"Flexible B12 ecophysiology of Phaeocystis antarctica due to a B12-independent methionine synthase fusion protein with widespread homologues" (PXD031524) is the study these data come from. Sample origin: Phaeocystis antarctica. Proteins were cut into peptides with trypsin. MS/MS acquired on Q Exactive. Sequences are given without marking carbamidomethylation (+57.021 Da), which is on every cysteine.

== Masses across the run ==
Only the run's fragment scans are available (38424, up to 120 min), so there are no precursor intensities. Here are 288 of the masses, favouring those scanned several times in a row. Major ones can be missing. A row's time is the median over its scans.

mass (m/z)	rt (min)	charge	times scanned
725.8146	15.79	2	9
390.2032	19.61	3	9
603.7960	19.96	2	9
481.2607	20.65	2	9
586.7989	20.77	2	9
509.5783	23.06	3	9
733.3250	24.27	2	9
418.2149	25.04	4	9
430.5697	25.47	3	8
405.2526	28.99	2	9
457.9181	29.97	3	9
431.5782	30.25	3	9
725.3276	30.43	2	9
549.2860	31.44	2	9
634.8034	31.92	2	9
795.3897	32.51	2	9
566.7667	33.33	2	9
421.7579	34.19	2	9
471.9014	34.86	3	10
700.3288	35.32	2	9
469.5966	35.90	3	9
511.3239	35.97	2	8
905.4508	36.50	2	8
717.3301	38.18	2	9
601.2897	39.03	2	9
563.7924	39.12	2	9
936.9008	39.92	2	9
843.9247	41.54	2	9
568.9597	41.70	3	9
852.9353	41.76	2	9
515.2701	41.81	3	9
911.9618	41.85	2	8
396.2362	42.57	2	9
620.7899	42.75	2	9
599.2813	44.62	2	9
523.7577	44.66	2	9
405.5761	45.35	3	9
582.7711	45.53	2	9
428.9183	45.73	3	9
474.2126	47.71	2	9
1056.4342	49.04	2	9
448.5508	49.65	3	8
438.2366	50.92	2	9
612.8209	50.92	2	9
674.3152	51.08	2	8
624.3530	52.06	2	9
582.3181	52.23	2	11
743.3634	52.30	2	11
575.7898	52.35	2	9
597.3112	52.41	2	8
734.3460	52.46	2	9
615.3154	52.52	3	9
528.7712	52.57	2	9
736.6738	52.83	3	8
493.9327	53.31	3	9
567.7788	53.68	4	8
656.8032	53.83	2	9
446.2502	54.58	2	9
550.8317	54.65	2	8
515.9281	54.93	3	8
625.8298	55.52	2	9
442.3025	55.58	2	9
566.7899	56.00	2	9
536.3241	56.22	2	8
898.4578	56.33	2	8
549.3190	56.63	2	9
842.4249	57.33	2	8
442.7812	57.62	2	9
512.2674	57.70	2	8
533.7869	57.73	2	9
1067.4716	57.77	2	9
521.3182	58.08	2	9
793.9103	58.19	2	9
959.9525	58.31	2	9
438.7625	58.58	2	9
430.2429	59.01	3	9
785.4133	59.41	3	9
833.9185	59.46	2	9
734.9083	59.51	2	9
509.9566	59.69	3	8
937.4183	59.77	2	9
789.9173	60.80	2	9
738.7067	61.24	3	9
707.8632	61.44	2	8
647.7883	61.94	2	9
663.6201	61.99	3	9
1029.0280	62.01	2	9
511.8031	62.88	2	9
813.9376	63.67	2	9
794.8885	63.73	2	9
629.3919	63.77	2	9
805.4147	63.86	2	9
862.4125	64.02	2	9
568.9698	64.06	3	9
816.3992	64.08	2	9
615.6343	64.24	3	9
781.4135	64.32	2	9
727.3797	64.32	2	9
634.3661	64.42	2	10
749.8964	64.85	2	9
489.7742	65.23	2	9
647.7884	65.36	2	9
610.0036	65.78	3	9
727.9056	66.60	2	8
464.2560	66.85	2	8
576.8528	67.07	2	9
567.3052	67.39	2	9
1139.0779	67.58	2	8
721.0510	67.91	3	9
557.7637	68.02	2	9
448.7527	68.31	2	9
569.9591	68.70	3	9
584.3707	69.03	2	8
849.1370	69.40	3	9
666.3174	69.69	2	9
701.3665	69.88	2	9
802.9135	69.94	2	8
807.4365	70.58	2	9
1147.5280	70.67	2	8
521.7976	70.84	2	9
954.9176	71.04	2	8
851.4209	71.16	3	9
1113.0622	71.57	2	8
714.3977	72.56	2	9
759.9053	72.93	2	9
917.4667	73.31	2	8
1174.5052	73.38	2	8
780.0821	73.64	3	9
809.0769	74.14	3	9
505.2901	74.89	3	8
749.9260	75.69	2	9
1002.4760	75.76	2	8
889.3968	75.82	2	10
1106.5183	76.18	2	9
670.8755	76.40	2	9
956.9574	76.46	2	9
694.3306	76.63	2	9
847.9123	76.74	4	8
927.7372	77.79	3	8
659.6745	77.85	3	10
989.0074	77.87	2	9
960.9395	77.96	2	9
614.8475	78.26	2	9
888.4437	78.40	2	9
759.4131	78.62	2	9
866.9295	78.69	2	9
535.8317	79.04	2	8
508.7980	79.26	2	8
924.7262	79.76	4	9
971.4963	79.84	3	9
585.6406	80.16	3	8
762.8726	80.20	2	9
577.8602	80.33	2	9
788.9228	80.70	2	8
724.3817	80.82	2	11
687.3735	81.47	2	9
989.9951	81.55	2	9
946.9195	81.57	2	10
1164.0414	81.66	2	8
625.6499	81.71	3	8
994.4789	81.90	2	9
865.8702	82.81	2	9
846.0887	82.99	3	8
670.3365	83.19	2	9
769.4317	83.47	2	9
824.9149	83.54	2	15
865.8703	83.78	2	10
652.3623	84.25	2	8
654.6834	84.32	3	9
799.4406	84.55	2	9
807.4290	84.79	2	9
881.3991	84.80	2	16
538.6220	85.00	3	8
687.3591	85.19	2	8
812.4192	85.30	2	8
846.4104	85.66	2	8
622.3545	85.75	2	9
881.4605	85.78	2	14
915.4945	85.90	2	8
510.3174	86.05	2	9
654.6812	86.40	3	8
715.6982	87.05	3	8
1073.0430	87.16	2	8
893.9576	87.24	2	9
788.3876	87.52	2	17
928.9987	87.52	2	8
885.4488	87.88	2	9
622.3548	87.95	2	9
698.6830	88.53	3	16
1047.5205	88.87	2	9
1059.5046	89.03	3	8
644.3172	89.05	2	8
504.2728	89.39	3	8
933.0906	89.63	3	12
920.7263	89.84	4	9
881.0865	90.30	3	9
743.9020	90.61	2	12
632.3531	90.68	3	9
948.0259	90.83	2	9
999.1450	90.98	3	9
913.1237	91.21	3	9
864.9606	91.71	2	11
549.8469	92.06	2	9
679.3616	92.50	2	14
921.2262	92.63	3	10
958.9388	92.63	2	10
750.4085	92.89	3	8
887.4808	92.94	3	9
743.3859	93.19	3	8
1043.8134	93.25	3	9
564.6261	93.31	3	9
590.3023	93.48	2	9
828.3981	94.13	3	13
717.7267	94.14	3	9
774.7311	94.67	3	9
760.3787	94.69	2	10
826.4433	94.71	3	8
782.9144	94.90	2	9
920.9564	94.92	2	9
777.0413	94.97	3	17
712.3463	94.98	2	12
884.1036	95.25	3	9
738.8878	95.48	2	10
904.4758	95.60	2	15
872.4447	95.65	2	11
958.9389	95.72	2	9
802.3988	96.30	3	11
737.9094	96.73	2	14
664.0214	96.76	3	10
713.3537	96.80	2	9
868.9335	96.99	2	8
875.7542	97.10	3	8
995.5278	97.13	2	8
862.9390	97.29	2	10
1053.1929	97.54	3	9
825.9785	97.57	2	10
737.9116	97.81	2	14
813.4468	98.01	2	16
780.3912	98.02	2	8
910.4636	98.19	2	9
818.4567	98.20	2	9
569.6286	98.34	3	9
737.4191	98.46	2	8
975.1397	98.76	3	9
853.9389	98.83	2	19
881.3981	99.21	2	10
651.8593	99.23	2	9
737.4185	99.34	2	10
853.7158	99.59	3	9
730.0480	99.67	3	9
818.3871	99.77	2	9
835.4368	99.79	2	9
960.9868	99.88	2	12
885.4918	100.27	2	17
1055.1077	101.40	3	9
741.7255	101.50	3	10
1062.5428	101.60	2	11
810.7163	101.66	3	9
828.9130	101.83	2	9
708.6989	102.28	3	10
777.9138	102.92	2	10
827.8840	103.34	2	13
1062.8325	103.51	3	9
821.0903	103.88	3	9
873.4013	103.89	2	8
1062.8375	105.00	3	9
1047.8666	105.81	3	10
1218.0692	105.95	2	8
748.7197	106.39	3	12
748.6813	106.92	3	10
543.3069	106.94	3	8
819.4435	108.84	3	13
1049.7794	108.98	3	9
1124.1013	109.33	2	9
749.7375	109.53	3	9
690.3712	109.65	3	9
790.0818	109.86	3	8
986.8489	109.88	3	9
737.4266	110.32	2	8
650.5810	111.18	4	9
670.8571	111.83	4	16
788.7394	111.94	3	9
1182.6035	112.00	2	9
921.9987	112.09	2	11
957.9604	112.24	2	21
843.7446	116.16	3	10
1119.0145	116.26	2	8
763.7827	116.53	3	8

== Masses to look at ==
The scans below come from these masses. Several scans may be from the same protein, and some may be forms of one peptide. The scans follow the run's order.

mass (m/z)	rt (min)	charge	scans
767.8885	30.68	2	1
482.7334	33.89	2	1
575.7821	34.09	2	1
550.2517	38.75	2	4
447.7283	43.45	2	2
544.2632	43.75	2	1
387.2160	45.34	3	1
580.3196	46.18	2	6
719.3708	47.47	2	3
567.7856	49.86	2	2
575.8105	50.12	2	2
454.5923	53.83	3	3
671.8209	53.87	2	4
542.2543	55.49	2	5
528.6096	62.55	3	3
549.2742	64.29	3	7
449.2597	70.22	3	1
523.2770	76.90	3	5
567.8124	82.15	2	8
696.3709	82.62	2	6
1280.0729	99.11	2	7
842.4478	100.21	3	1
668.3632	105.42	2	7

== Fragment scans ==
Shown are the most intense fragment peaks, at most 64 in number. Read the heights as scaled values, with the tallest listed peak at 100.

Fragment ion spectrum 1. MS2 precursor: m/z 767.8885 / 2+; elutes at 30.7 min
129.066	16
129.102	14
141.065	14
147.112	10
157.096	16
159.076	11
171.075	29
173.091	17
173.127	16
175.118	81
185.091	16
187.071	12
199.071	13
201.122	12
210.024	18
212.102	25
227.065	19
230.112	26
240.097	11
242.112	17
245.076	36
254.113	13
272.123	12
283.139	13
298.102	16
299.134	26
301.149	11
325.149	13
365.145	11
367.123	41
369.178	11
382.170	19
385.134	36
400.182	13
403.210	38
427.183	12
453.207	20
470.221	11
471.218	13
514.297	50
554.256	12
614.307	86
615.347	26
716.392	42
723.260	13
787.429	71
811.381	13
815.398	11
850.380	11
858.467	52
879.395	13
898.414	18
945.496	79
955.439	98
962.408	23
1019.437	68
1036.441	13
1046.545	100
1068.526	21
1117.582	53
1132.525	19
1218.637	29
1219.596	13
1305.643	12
Fragment assignments: 175.118 -> y1+; 514.297 -> y4+; 615.347 -> y5+; 716.392 -> y6+; 787.429 -> y7+; 858.467 -> y8+; 945.496 -> y9+; 1046.545 -> y10+; 1117.582 -> y11+; 1218.637 -> y12+; 129.066 -> b2+; 230.112 -> b3+; 212.102 -> b3-H2O+; 299.134 -> b4-H2O+; 400.182 -> b5-H2O+; 471.218 -> b6-H2O+; 141.065 -> internal SA-H2O; 159.076 -> internal SA; 173.091 -> internal AT
Hits:
1) GATSTATSAATTPLER - confident

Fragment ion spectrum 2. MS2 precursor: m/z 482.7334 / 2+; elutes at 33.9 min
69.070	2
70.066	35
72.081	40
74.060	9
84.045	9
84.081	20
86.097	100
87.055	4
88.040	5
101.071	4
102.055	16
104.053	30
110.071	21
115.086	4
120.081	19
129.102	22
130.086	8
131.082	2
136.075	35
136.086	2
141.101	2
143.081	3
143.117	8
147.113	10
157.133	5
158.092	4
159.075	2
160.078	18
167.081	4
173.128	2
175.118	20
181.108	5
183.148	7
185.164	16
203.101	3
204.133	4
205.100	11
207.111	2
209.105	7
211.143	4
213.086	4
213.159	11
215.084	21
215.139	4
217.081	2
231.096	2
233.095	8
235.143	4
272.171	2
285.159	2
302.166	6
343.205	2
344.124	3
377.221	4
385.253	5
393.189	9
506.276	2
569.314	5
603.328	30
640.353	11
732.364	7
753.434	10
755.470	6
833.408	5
Fragment assignments: 175.118 -> y1+; 393.189 -> y3+; 506.276 -> y4+; 603.328 -> y5+; 302.166 -> y5++; 732.364 -> y6+; 833.408 -> y7+; 233.095 -> b2+; 158.092 -> y1-NH3+; 215.084 -> b2-H2O+; 344.124 -> b3-H2O+; 205.100 -> a2+; 183.148 -> internal PI-CO; 203.101 -> internal TE-CO; 211.143 -> internal PI; 213.086 -> internal TE-H2O; 231.096 -> internal TE; 70.066 -> imm(P); 74.060 -> imm(T); 84.045 -> imm(E-H2O); 86.097 -> imm(L/I); 102.055 -> imm(E); 104.053 -> imm(M)
Hits:
1) MTEPISMR - confident

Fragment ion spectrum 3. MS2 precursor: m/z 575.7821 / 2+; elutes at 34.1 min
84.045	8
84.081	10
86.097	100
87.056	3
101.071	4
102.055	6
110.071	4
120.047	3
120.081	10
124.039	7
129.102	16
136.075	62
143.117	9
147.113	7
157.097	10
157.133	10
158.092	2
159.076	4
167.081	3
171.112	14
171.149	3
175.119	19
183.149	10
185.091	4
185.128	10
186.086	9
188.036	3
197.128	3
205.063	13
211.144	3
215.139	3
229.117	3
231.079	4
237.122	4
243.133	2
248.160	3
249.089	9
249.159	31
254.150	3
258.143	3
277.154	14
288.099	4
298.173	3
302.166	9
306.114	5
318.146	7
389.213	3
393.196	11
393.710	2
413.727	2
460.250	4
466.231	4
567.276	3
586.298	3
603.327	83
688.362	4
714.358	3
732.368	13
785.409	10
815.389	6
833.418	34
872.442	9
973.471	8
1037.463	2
Compared with scan 2, this peptide measures about 186.10 Da heavier. Shared peaks include scan 2's y1+, y5+, y5++, y6+ and y7+.
Fragment assignments: 175.119 -> y1+; 603.327 -> y5+; 302.166 -> y5++; 732.368 -> y6+; 833.418 -> y7+; 1037.463 -> y9+; 171.112 -> b2+; 318.146 -> b3+; 158.092 -> y1-NH3+; 586.298 -> y5-NH3+; 714.358 -> y6-H2O+; 973.471 -> y9-CH4SO+; 254.150 -> b3-CH4SO+; 143.117 -> a2+; 183.149 -> internal PI-CO; 205.063 -> internal GM[Oxidation]; 211.144 -> internal PI; 231.079 -> internal M[Oxidation]T-H2O; 249.089 -> internal M[Oxidation]T; 298.173 -> internal PIS; 84.045 -> imm(E-H2O); 86.097 -> imm(L/I); 102.055 -> imm(E)
Hits:
1) LGM[Oxidation]TEPISMR - confident

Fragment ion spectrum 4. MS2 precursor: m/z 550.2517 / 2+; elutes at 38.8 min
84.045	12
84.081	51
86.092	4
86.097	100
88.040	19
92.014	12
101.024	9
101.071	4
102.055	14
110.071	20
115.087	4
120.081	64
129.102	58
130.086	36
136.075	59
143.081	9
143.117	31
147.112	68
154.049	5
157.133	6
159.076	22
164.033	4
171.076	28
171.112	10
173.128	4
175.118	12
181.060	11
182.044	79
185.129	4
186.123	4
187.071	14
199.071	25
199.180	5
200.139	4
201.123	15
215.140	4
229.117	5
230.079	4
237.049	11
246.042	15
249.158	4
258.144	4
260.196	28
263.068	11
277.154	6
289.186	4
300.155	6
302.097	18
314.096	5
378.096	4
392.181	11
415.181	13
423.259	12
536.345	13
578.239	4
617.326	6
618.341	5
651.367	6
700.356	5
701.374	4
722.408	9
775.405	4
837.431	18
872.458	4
Fragment assignments: 147.112 -> y1+; 260.196 -> y2+; 423.259 -> y3+; 536.345 -> y4+; 651.367 -> y5+; 722.408 -> y6+; 837.431 -> y7+; 263.068 -> b2+; 378.096 -> b3+; 129.102 -> y1-H2O+; 130.086 -> y1-NH3+; 199.071 -> b2-CH4SO+; 314.096 -> b3-CH4SO+; 88.040 -> a1+; 300.155 -> internal ADL; 302.097 -> internal DAD; 392.181 -> internal DLY; 415.181 -> internal DADL; 84.081 -> imm(K-NH3); 86.097 -> imm(L/I); 136.075 -> imm(Y)
Hits:
1) DM[Oxidation]DADLYLK - confident

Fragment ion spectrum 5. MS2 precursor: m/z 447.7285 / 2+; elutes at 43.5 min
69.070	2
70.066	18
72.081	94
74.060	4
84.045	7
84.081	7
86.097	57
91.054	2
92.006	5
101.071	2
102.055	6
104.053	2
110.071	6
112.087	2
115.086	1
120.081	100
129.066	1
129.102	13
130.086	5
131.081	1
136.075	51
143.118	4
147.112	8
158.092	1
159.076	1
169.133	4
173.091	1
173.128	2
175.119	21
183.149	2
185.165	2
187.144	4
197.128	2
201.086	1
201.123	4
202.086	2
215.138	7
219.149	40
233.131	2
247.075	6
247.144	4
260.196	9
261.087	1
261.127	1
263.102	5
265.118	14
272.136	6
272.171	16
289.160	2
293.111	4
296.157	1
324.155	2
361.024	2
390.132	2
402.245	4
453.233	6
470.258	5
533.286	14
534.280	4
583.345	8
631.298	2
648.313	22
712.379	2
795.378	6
Fragment assignments: 175.119 -> y1+; 289.160 -> y2+; 402.245 -> y3+; 533.286 -> y4+; 648.313 -> y5+; 795.378 -> y6+; 247.144 -> b2+; 158.092 -> y1-NH3+; 272.136 -> y2-NH3+; 219.149 -> a2+; 247.075 -> internal DM; 263.102 -> internal FD; 72.081 -> imm(V); 86.097 -> imm(L/I); 104.053 -> imm(M); 112.087 -> imm(R-NH3); 120.081 -> imm(F)
Hits:
1) VFDMINR - confident

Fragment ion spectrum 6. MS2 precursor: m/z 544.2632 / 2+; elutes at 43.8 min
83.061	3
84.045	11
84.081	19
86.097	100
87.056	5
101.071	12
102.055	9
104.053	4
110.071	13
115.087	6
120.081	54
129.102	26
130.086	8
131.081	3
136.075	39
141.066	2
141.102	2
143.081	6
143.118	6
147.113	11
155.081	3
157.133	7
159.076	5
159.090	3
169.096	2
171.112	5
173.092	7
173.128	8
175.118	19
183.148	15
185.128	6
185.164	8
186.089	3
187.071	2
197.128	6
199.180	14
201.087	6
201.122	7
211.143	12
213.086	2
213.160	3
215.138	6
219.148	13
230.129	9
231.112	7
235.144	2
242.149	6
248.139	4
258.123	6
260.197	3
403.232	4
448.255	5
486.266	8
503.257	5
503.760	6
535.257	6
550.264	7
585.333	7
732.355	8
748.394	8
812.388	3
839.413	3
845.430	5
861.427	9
Fragment assignments: 175.118 -> y1+; 403.232 -> y3+; 550.264 -> y4+; 812.388 -> y6+; 486.266 -> y4-CH4SO+; 585.333 -> y5-CH4SO+; 748.394 -> y6-CH4SO+; 258.123 -> b2-H2O+; 101.071 -> a1+; 248.139 -> a2+; 535.257 -> p-H2O++; 84.045 -> imm(E-H2O); 102.055 -> imm(E); 104.053 -> imm(M); 120.081 -> imm(F); 136.075 -> imm(Y)
Hits:
1) QFYVM[Oxidation]VER - fairly confident

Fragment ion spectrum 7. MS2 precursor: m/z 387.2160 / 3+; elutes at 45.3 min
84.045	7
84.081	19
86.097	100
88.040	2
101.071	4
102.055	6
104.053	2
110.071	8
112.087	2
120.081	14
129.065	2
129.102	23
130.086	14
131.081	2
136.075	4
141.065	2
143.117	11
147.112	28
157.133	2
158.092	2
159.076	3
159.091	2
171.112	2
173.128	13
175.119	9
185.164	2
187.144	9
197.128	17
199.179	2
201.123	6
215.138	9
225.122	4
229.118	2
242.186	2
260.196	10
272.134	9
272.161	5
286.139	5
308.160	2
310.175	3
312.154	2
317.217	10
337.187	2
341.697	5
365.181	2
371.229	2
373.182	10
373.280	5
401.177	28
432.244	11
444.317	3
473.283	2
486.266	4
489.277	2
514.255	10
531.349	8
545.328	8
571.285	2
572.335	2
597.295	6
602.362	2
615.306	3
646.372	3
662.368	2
Fragment assignments: 147.112 -> y1+; 260.196 -> y2+; 317.217 -> y3+; 432.244 -> y4+; 545.328 -> y5+; 646.372 -> y6+; 272.134 -> b2+; 401.177 -> b3+; 514.255 -> b4+; 615.306 -> b5+; 308.160 -> b5++; 129.102 -> y1-H2O+; 130.086 -> y1-NH3+; 242.186 -> y2-H2O+; 371.229 -> y7-H2O++; 597.295 -> b5-H2O+; 373.182 -> a3+; 486.266 -> a4+; 143.117 -> internal GI-CO; 171.112 -> internal GI; 187.144 -> internal LT-CO; 197.128 -> internal LT-H2O; 201.123 -> internal LD-CO; 215.138 -> internal LT; 229.118 -> internal LD; 286.139 -> internal LDG; 84.045 -> imm(E-H2O); 84.081 -> imm(K-NH3); 86.097 -> imm(L/I); 88.040 -> imm(D); 102.055 -> imm(E); 112.087 -> imm(R-NH3)
Hits:
1) RDELTLDGIK - confident

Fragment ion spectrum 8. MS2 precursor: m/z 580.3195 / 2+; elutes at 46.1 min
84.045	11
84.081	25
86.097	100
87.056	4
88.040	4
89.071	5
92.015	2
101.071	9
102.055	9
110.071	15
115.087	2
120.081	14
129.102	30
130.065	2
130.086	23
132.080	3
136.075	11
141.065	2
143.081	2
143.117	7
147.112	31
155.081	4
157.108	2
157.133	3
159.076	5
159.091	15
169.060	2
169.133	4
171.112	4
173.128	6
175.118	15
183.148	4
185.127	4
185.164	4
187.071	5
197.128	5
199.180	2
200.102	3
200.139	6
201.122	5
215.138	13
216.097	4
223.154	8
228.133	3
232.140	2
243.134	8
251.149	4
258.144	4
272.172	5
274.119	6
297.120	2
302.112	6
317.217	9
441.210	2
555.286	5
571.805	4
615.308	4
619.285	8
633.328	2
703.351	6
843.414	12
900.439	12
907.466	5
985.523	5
Same neutral mass as scan 7, at another charge. Shared peaks include scan 7's b5+, y1+ and y3+.
Fragment assignments: 147.112 -> y1+; 317.217 -> y3+; 615.308 -> b5+; 843.414 -> b7+; 900.439 -> b8+; 129.102 -> y1-H2O+; 130.086 -> y1-NH3+; 985.523 -> y9-H2O+; 571.805 -> p-NH3++; 84.045 -> imm(E-H2O); 84.081 -> imm(K-NH3); 86.097 -> imm(L/I); 88.040 -> imm(D); 102.055 -> imm(E)
Hits:
1) RDELTLDGIK - fairly confident

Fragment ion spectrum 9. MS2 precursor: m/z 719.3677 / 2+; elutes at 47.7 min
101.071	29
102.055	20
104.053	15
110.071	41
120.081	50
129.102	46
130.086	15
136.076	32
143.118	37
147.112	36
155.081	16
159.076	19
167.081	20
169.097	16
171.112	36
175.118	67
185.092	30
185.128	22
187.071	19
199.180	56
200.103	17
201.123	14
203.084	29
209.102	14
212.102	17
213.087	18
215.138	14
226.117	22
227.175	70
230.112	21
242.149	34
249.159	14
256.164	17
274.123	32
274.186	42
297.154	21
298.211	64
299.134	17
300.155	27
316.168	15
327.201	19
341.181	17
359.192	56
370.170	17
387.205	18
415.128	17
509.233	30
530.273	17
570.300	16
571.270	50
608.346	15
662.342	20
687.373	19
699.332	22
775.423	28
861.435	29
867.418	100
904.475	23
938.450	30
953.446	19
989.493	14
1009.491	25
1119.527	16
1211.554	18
Fragment assignments: 147.112 -> y1+; 359.192 -> y3+; 571.270 -> y5+; 699.332 -> y7+; 867.418 -> y9+; 938.450 -> y10+; 1009.491 -> y11+; 227.175 -> b2+; 298.211 -> b3+; 129.102 -> y1-H2O+; 130.086 -> y1-NH3+; 341.181 -> y3-H2O+; 199.180 -> a2+; 200.103 -> internal AGA; 226.117 -> internal PAG; 274.123 -> internal AMA; 297.154 -> internal APAG; 316.168 -> internal LAM; 387.205 -> internal LAMA; 509.233 -> internal PAGAPD; 104.053 -> imm(M)
Hits:
1) LLAMAAPAGAPDPDK - fairly confident

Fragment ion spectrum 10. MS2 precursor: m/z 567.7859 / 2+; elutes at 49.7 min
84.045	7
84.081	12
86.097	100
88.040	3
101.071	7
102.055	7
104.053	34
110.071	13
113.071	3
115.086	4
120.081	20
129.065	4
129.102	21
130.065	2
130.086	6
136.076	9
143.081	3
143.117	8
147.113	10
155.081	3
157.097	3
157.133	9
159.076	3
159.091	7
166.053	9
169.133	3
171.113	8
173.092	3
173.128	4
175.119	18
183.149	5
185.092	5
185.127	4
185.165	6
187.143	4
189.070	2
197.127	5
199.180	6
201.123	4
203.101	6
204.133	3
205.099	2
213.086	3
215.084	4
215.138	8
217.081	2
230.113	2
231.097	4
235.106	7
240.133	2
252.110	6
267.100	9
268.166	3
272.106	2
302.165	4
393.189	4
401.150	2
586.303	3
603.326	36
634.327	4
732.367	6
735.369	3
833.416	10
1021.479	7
Compared with scan 3, the neutral mass is about 15.99 Da lighter. Recurring here: that scan's b2+, y1+, y5+, y5++, y6+ and y7+. Shifted by that mass: scan 3's y9+ to 1021.479.
Fragment assignments: 175.119 -> y1+; 393.189 -> y3+; 603.326 -> y5+; 302.165 -> y5++; 732.367 -> y6+; 833.416 -> y7+; 1021.479 -> y9+; 171.113 -> b2+; 586.303 -> y5-NH3+; 143.117 -> a2+; 173.128 -> internal IS-CO; 189.070 -> internal GM; 201.123 -> internal IS; 203.101 -> internal TE-CO; 213.086 -> internal TE-H2O; 231.097 -> internal TE; 84.045 -> imm(E-H2O); 86.097 -> imm(L/I); 102.055 -> imm(E); 104.053 -> imm(M)
Hits:
1) LGMTEPISMR - confident

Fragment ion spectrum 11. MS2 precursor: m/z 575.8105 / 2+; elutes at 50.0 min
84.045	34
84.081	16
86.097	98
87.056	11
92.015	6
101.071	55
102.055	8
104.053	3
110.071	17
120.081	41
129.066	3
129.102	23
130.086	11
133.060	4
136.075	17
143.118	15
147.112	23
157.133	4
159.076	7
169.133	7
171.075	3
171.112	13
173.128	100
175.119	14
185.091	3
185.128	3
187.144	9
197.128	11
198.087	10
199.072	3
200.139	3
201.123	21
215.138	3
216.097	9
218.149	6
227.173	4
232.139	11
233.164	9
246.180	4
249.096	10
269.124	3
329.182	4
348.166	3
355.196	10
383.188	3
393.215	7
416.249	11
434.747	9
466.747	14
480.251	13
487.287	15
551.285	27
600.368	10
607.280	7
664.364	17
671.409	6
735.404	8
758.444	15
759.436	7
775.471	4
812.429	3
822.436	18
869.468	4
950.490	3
Fragment assignments: 147.112 -> y1+; 246.180 -> y2+; 393.215 -> y3+; 480.251 -> y4+; 551.285 -> y5+; 664.364 -> y6+; 735.404 -> y7+; 822.436 -> y8+; 950.490 -> y9+; 201.123 -> b2+; 329.182 -> b3+; 129.102 -> y1-H2O+; 130.086 -> y1-NH3+; 416.249 -> y4-CH4SO+; 487.287 -> y5-CH4SO+; 600.368 -> y6-CH4SO+; 671.409 -> y7-CH4SO+; 466.747 -> y9-H2O++; 173.128 -> a2+; 157.133 -> internal AI-CO; 159.076 -> internal SA; 185.128 -> internal AI; 198.087 -> internal QS-H2O; 216.097 -> internal QS; 84.045 -> imm(Q-NH3); 84.081 -> imm(K-NH3); 86.097 -> imm(L/I); 101.071 -> imm(Q); 104.053 -> imm(M)
Hits:
1) SLQSAIASM[Oxidation]VK - confident

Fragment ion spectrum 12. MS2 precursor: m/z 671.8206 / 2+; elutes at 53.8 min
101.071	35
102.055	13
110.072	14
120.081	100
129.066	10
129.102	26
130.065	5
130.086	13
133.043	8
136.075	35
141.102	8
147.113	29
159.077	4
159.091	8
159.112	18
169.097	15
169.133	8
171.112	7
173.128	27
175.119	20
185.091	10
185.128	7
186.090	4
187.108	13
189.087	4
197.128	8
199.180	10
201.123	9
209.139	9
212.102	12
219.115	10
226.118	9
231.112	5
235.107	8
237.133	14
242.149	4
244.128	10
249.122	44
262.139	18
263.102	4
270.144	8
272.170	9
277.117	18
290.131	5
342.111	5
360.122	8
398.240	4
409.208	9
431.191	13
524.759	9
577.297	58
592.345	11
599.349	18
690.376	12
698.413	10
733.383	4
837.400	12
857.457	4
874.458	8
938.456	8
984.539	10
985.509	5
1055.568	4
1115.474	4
Fragment assignments: 147.113 -> y1+; 262.139 -> y2+; 409.208 -> y3+; 577.297 -> y5+; 690.376 -> y6+; 938.456 -> y8+; 277.117 -> b2+; 129.102 -> y1-H2O+; 130.086 -> y1-NH3+; 244.128 -> y2-H2O+; 874.458 -> y8-CH4SO+; 524.759 -> y9-H2O++; 249.122 -> a2+; 431.191 -> internal PAFD; 101.071 -> imm(Q); 102.055 -> imm(E); 120.081 -> imm(F)
Hits:
1) FEQTM[Oxidation]LPAFDK - confident

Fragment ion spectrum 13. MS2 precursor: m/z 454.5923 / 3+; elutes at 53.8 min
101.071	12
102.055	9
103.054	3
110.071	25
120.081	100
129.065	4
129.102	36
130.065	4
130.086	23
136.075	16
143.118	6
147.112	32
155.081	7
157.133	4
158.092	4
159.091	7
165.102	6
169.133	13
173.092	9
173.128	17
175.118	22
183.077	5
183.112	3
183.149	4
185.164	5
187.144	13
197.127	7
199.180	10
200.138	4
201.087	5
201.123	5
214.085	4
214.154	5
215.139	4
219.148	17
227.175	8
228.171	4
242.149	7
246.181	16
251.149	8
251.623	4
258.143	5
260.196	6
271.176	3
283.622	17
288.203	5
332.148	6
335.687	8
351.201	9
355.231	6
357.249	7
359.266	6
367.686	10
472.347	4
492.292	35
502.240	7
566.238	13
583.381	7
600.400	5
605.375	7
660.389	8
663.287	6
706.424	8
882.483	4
Fragment assignments: 147.112 -> y1+; 246.181 -> y2+; 359.266 -> y3+; 472.347 -> y4+; 600.400 -> y5+; 566.238 -> b4+; 283.622 -> b4++; 663.287 -> b5+; 332.148 -> b5++; 129.102 -> y1-H2O+; 130.086 -> y1-NH3+; 228.171 -> y2-H2O+; 583.381 -> y5-NH3+; 502.240 -> b4-CH4SO+; 355.231 -> internal QIL; 101.071 -> imm(Q); 120.081 -> imm(F)
Hits:
1) FM[Oxidation]RDPVQILVK - confident

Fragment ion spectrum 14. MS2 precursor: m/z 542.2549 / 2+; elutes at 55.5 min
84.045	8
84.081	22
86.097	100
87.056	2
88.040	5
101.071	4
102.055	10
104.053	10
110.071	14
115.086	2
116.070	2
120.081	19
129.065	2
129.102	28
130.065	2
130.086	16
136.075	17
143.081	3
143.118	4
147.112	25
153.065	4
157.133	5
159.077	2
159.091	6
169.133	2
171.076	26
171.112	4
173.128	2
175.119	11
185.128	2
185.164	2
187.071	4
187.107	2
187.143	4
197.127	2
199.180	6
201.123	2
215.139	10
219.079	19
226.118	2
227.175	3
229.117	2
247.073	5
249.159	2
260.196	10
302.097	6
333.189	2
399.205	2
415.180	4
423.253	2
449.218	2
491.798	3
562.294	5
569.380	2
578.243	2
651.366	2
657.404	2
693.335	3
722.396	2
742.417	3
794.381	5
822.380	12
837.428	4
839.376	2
Relative to scan 4, this peptide measures about 15.99 Da lighter. The peaks in common include that scan's y1+, y2+, y3+, y5+, y6+ and y7+. Moved by the same mass: that scan's b2+ to 247.073.
Fragment assignments: 147.112 -> y1+; 260.196 -> y2+; 423.253 -> y3+; 651.366 -> y5+; 722.396 -> y6+; 837.428 -> y7+; 247.073 -> b2+; 129.102 -> y1-H2O+; 130.086 -> y1-NH3+; 88.040 -> a1+; 219.079 -> a2+; 159.077 -> internal DA-CO; 187.071 -> internal DA; 201.123 -> internal DL-CO; 229.117 -> internal DL; 302.097 -> internal DAD; 415.180 -> internal DADL; 84.081 -> imm(K-NH3); 86.097 -> imm(L/I); 104.053 -> imm(M); 136.075 -> imm(Y)
Hits:
1) DMDADLYLK - confident

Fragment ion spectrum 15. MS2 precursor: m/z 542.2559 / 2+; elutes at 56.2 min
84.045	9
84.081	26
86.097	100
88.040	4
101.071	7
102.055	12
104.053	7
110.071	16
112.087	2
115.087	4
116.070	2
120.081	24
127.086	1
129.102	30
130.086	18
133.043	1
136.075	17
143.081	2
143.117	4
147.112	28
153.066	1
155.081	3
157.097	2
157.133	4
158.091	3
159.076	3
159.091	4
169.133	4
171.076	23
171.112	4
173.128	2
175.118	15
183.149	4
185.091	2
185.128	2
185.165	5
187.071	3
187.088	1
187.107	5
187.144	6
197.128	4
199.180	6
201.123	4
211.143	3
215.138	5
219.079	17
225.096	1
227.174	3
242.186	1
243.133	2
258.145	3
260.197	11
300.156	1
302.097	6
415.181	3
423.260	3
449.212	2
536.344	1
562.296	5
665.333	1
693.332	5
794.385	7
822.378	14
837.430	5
Same precursor as scan 14. The peaks in common include that scan's y1+, y2+, y3+ and y7+.
Fragment assignments: 147.112 -> y1+; 260.197 -> y2+; 423.260 -> y3+; 536.344 -> y4+; 837.430 -> y7+; 129.102 -> y1-H2O+; 130.086 -> y1-NH3+; 242.186 -> y2-H2O+; 88.040 -> a1+; 219.079 -> a2+; 159.076 -> internal DA-CO; 187.071 -> internal DA; 300.156 -> internal ADL; 302.097 -> internal DAD; 415.181 -> internal DADL; 84.081 -> imm(K-NH3); 86.097 -> imm(L/I); 104.053 -> imm(M); 136.075 -> imm(Y)
Hits:
1) DMDADLYLK - confident

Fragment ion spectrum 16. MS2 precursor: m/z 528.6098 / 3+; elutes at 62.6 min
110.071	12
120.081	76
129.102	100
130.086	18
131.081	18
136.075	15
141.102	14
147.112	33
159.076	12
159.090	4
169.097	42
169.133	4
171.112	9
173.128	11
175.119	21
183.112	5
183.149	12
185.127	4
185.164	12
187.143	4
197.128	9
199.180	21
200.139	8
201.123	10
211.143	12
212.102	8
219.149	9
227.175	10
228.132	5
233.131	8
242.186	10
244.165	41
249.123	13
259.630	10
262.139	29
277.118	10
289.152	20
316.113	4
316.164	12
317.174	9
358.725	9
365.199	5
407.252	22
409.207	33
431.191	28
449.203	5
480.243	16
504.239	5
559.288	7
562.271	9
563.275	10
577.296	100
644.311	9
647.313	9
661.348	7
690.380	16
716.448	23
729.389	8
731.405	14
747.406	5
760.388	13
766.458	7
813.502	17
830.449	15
Compared with scan 12, this peptide measures about 241.18 Da heavier. Recurring here: scan 12's y1+, y2+, y3+, y5+ and y6+.
Fragment assignments: 147.112 -> y1+; 262.139 -> y2+; 409.207 -> y3+; 480.243 -> y4+; 577.296 -> y5+; 289.152 -> y5++; 690.380 -> y6+; 242.186 -> b2+; 747.406 -> b6+; 129.102 -> y1-H2O+; 130.086 -> y1-NH3+; 559.288 -> y5-H2O+; 729.389 -> b6-H2O+; 365.199 -> b6-H2O++; 316.164 -> internal PAF; 431.191 -> internal PAFD; 120.081 -> imm(F)
Hits:
1) IKFEQTM[Oxidation]LPAFDK - confident

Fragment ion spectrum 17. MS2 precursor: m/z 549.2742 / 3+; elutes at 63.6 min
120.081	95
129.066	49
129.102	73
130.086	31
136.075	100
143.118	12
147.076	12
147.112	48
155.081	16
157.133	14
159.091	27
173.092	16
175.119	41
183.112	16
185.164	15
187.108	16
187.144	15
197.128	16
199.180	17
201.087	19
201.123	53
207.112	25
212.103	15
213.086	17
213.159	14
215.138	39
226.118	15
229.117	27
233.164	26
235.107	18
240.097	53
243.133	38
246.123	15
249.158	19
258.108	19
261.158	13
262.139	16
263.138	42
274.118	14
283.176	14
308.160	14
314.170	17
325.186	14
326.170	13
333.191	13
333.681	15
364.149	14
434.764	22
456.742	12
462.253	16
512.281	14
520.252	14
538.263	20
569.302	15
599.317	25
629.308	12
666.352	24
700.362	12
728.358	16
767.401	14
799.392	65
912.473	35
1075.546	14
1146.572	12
Fragment assignments: 147.112 -> y1+; 262.139 -> y2+; 462.253 -> y4+; 599.317 -> y5+; 728.358 -> y6+; 799.392 -> y7+; 912.473 -> y8+; 456.742 -> y8++; 1075.546 -> y9+; 1146.572 -> y10+; 258.108 -> b2+; 129.102 -> y1-H2O+; 130.086 -> y1-NH3+; 629.308 -> y11-H2O++; 240.097 -> b2-H2O+; 314.170 -> internal IEA; 364.149 -> internal EAY; 136.075 -> imm(Y)
Hits:
1) EQIEAYIAEHSIDK - confident

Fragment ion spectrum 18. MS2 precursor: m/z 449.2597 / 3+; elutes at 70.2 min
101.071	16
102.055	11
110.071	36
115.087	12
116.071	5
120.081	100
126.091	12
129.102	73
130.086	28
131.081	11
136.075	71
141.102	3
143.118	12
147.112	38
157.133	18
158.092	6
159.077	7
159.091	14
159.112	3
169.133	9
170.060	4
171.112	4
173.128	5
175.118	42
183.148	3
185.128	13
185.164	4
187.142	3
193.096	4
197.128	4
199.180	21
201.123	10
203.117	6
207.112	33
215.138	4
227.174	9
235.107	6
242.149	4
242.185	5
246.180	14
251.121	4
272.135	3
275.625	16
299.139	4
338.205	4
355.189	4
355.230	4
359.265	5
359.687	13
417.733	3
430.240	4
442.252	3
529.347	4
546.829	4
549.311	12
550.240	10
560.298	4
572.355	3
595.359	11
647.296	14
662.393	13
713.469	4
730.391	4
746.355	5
Compared with scan 13, the neutral mass is about 16.00 Da lighter. The peaks in common include scan 13's y1+, y2+ and y3+. Moved by the same mass, divided by the ion's charge: scan 13's b4+ to 550.240, b4++ to 275.625, b5+ to 647.296.
Fragment assignments: 147.112 -> y1+; 246.180 -> y2+; 359.265 -> y3+; 550.240 -> b4+; 275.625 -> b4++; 647.296 -> b5+; 129.102 -> y1-H2O+; 130.086 -> y1-NH3+; 251.121 -> a2+; 355.230 -> internal QIL; 101.071 -> imm(Q); 120.081 -> imm(F)
Hits:
1) FMRDPVQILVK - confident

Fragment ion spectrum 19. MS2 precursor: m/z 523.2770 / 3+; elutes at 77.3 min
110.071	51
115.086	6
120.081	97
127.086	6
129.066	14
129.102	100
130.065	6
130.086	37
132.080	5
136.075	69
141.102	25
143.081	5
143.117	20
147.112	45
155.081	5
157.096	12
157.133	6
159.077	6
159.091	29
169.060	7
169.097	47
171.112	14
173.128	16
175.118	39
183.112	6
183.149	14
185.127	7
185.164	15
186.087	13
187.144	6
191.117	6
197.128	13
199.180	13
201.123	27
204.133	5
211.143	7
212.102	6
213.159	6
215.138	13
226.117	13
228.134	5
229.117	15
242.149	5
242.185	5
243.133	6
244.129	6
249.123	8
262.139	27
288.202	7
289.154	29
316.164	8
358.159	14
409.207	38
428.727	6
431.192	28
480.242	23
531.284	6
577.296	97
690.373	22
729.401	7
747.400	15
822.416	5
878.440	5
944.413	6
Relative to scan 16, the neutral mass is about 16.00 Da lighter. Shared peaks include that scan's b6+, y1+, y2+, y3+, y4+, y5+, y5++ and y6+.
Fragment assignments: 147.112 -> y1+; 262.139 -> y2+; 409.207 -> y3+; 480.242 -> y4+; 577.296 -> y5+; 289.154 -> y5++; 690.373 -> y6+; 242.185 -> b2+; 747.400 -> b6+; 878.440 -> b7+; 129.102 -> y1-H2O+; 130.086 -> y1-NH3+; 244.129 -> y2-H2O+; 316.164 -> internal PAF; 431.192 -> internal PAFD; 120.081 -> imm(F)
Hits:
1) IKFEQTMLPAFDK - confident

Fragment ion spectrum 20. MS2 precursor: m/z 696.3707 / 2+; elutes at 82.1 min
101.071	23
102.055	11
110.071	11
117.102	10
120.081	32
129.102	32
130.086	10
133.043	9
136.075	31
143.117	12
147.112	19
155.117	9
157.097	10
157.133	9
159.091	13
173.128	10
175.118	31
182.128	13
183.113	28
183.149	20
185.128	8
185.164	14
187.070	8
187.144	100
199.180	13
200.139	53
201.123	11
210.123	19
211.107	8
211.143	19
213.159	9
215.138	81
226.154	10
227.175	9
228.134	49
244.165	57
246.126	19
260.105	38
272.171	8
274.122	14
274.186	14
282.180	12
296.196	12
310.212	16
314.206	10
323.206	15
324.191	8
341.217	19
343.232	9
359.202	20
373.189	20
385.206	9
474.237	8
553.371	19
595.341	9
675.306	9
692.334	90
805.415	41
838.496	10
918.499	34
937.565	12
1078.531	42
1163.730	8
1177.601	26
Fragment assignments: 175.118 -> y1+; 274.186 -> y2+; 157.097 -> b2+; 228.134 -> b3+; 341.217 -> b4+; 210.123 -> b3-H2O+; 323.206 -> b4-H2O+; 129.102 -> a2+; 200.139 -> a3+; 120.081 -> imm(F)
Hits:
1) GVAINFLTADDVR picked at isotope +1 - tentative

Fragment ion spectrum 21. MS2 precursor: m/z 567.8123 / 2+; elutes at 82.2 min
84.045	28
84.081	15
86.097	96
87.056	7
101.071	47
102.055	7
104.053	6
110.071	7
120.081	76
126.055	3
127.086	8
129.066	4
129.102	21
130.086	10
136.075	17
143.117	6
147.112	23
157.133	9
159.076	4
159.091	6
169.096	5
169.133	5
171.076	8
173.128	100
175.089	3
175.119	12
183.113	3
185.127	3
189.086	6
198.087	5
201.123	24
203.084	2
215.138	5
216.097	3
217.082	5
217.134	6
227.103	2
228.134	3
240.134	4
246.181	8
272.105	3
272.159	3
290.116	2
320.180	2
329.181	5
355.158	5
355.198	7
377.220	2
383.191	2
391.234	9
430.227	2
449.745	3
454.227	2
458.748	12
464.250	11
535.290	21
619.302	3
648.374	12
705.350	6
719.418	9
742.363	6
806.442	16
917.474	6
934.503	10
Compared with scan 11, this peptide measures about 16.00 Da lighter. Recurring here: scan 11's b2+, b3+, y1+ and y2+. Shifted by that mass: that scan's y3+ to 377.220, y4+ to 464.250, y5+ to 535.290, y6+ to 648.374, y8+ to 806.442.
Fragment assignments: 147.112 -> y1+; 246.181 -> y2+; 377.220 -> y3+; 464.250 -> y4+; 535.290 -> y5+; 648.374 -> y6+; 806.442 -> y8+; 934.503 -> y9+; 201.123 -> b2+; 329.181 -> b3+; 129.102 -> y1-H2O+; 130.086 -> y1-NH3+; 917.474 -> y9-NH3+; 458.748 -> y9-H2O++; 183.113 -> b2-H2O+; 173.128 -> a2+; 157.133 -> internal AI-CO; 159.076 -> internal SA; 185.127 -> internal AI; 198.087 -> internal QS-H2O; 216.097 -> internal QS; 272.105 -> internal ASM-H2O; 272.159 -> internal SAI; 290.116 -> internal ASM; 84.045 -> imm(Q-NH3); 84.081 -> imm(K-NH3); 86.097 -> imm(L/I); 101.071 -> imm(Q); 104.053 -> imm(M)
Hits:
1) SLQSAIASMVK - confident

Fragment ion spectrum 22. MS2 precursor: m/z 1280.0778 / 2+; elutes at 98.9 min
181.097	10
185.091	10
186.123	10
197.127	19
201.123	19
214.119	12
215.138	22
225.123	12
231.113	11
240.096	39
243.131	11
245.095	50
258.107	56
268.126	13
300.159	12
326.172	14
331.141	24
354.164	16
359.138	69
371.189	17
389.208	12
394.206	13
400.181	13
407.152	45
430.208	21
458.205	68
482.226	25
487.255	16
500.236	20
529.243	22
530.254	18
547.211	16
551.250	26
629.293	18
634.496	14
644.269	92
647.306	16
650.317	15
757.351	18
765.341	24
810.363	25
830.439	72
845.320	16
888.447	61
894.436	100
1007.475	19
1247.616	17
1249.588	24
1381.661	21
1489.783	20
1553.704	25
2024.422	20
Fragment assignments: 888.447 -> y8+; 243.131 -> b2+; 500.236 -> b4+; 647.306 -> b5+; 810.363 -> b6+; 225.123 -> b2-H2O+; 354.164 -> b3-H2O+; 482.226 -> b4-H2O+; 629.293 -> b5-H2O+; 1249.588 -> b10-NH3+; 215.138 -> a2+
Hits:
1) EIEQFYNTQIEEM[Oxidation]PM[Oxidation]NVADLI - fairly confident

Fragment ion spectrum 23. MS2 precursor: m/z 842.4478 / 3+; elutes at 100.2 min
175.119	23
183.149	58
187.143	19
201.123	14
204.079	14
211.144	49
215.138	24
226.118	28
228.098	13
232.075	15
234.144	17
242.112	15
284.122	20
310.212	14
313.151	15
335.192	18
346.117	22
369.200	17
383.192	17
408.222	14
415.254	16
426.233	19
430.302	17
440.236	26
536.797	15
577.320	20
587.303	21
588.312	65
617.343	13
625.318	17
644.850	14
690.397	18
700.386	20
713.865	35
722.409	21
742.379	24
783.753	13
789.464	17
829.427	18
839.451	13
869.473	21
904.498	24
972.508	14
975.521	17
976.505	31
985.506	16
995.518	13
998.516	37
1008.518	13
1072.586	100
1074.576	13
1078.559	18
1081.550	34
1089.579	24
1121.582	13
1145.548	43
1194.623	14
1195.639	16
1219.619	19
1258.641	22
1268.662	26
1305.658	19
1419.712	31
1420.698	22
Fragment assignments: 234.144 -> y2+; 335.192 -> y3+; 577.320 -> y5+; 690.397 -> y6+; 789.464 -> y7+; 904.498 -> y8+; 975.521 -> y9+; 1072.586 -> y10+; 536.797 -> y10++; 1219.619 -> y11+; 211.144 -> b2+; 644.850 -> b13-H2O++; 183.149 -> a2+; 284.122 -> internal PAD; 383.192 -> internal PADV; 617.343 -> internal PPSVHV; 625.318 -> internal PADVLE
Hits:
1) LPPSVHVGLFSATM[Oxidation]PADVLELTSK - fairly confident
Apparently also in the isolation window: LSGPALM[Oxidation]EFYEGLIK (2+, m/z 842.44): 201.123 -> b2+; 426.233 -> b5+; 430.302 -> y4+; 722.409 -> y6+; 869.473 -> y7+; 998.516 -> y8+; 1145.548 -> y9+; 1258.641 -> y10+

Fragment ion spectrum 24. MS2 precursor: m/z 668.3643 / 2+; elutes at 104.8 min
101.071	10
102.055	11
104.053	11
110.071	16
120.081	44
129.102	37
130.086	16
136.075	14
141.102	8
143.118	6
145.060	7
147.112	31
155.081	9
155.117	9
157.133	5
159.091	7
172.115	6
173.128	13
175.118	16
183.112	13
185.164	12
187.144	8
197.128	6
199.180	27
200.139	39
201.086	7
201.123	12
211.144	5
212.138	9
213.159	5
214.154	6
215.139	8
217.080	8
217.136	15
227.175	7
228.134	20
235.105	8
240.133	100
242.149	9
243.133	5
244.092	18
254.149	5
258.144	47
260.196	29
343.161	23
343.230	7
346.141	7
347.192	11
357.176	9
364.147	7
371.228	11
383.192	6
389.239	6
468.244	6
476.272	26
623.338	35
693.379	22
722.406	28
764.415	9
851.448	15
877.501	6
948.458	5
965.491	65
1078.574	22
Fragment assignments: 147.112 -> y1+; 260.196 -> y2+; 389.239 -> y3+; 476.272 -> y4+; 623.338 -> y5+; 722.406 -> y6+; 851.448 -> y7+; 965.491 -> y8+; 1078.574 -> y9+; 145.060 -> b2+; 258.144 -> b3+; 371.228 -> b4+; 129.102 -> y1-H2O+; 130.086 -> y1-NH3+; 948.458 -> y8-NH3+; 240.133 -> b3-H2O+; 468.244 -> b5-NH3+; 343.230 -> a4+; 173.128 -> internal SL-CO; 183.112 -> internal SL-H2O; 199.180 -> internal LI-CO; 200.139 -> internal IN-CO; 201.123 -> internal SL; 215.139 -> internal EL-CO; 217.080 -> internal SE; 227.175 -> internal LI; 228.134 -> internal IN; 235.105 -> internal FS; 243.133 -> internal EL; 244.092 -> internal NE; 343.161 -> internal NEV; 346.141 -> internal FSE-H2O; 357.176 -> internal INE; 364.147 -> internal FSE; 102.055 -> imm(E); 120.081 -> imm(F)
Hits:
1) GSLINEVFSELK - fairly confident

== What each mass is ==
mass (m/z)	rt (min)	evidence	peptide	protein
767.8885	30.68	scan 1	GATSTATSAATTPLER	Uncharacterized protein (A0A7S0EKJ9)
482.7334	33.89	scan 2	MTEPISMR	Uncharacterized protein (A0A7S0E3T2)
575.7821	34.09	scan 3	LGM[Oxidation]TEPISMR	Uncharacterized protein (A0A7S0E3T2)
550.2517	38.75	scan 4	DM[Oxidation]DADLYLK	Uncharacterized protein (A0A7S0E3T2)
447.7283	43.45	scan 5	VFDMINR	RNA helicase (A0A6T7TRS1)
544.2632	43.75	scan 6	QFYVM[Oxidation]VER	RNA helicase (A0A6T7TRS1)
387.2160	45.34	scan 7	RDELTLDGIK	RNA helicase (A0A6T7TRS1)
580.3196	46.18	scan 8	RDELTLDGIK	RNA helicase (A0A6T7TRS1)
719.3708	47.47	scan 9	LLAMAAPAGAPDPDK	Uncharacterized protein (A0A7S0E3T2)
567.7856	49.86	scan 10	LGMTEPISMR	Uncharacterized protein (A0A7S0E3T2)
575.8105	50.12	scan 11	SLQSAIASM[Oxidation]VK	Uncharacterized protein (A0A7S0E3T2)
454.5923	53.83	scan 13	FM[Oxidation]RDPVQILVK	RNA helicase (A0A6T7TRS1)
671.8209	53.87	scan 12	FEQTM[Oxidation]LPAFDK	Uncharacterized protein (A0A7S0E3T2)
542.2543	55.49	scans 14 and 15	DMDADLYLK	Uncharacterized protein (A0A7S0E3T2)
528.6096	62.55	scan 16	IKFEQTM[Oxidation]LPAFDK	Uncharacterized protein (A0A7S0E3T2)
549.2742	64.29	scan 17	EQIEAYIAEHSIDK	Uncharacterized protein (A0A7S0E3T2)
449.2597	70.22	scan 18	FMRDPVQILVK	RNA helicase (A0A6T7TRS1)
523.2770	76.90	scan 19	IKFEQTMLPAFDK	Uncharacterized protein (A0A7S0E3T2)
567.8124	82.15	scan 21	SLQSAIASMVK	Uncharacterized protein (A0A7S0E3T2)
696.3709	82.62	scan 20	GVAINFLTADDVR picked at isotope +1 (only a guess)	RNA helicase (A0A6T7TRS1), if the peptide is right
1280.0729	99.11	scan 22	EIEQFYNTQIEEM[Oxidation]PM[Oxidation]NVADLI	RNA helicase (A0A6T7TRS1)
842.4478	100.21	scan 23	LPPSVHVGLFSATM[Oxidation]PADVLELTSK	RNA helicase (A0A6T7TRS1)
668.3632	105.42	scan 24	GSLINEVFSELK	Uncharacterized protein (A0A7S0E3T2)

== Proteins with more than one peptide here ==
- Scans 2, 3, 4, 9, 10, 11, 12, 14, 15, 16, 17, 19, 21 and 24: 9 peptides of Uncharacterized protein (PANT1444_LOCUS3472, A0A7S0E3T2). These scans cover residues 16-40, 55-69, 176-185, 207-219, 264-272 and 312-323 of its 331 residues.
- Scans 5, 6, 7, 8, 13, 18, 22 and 23: 6 peptides of RNA helicase (PANT1444_LOCUS18692, A0A6T7TRS1). These scans cover residues 151-157, 192-244 and 375-395 of its 395 residues. Scan 20 may belong here too.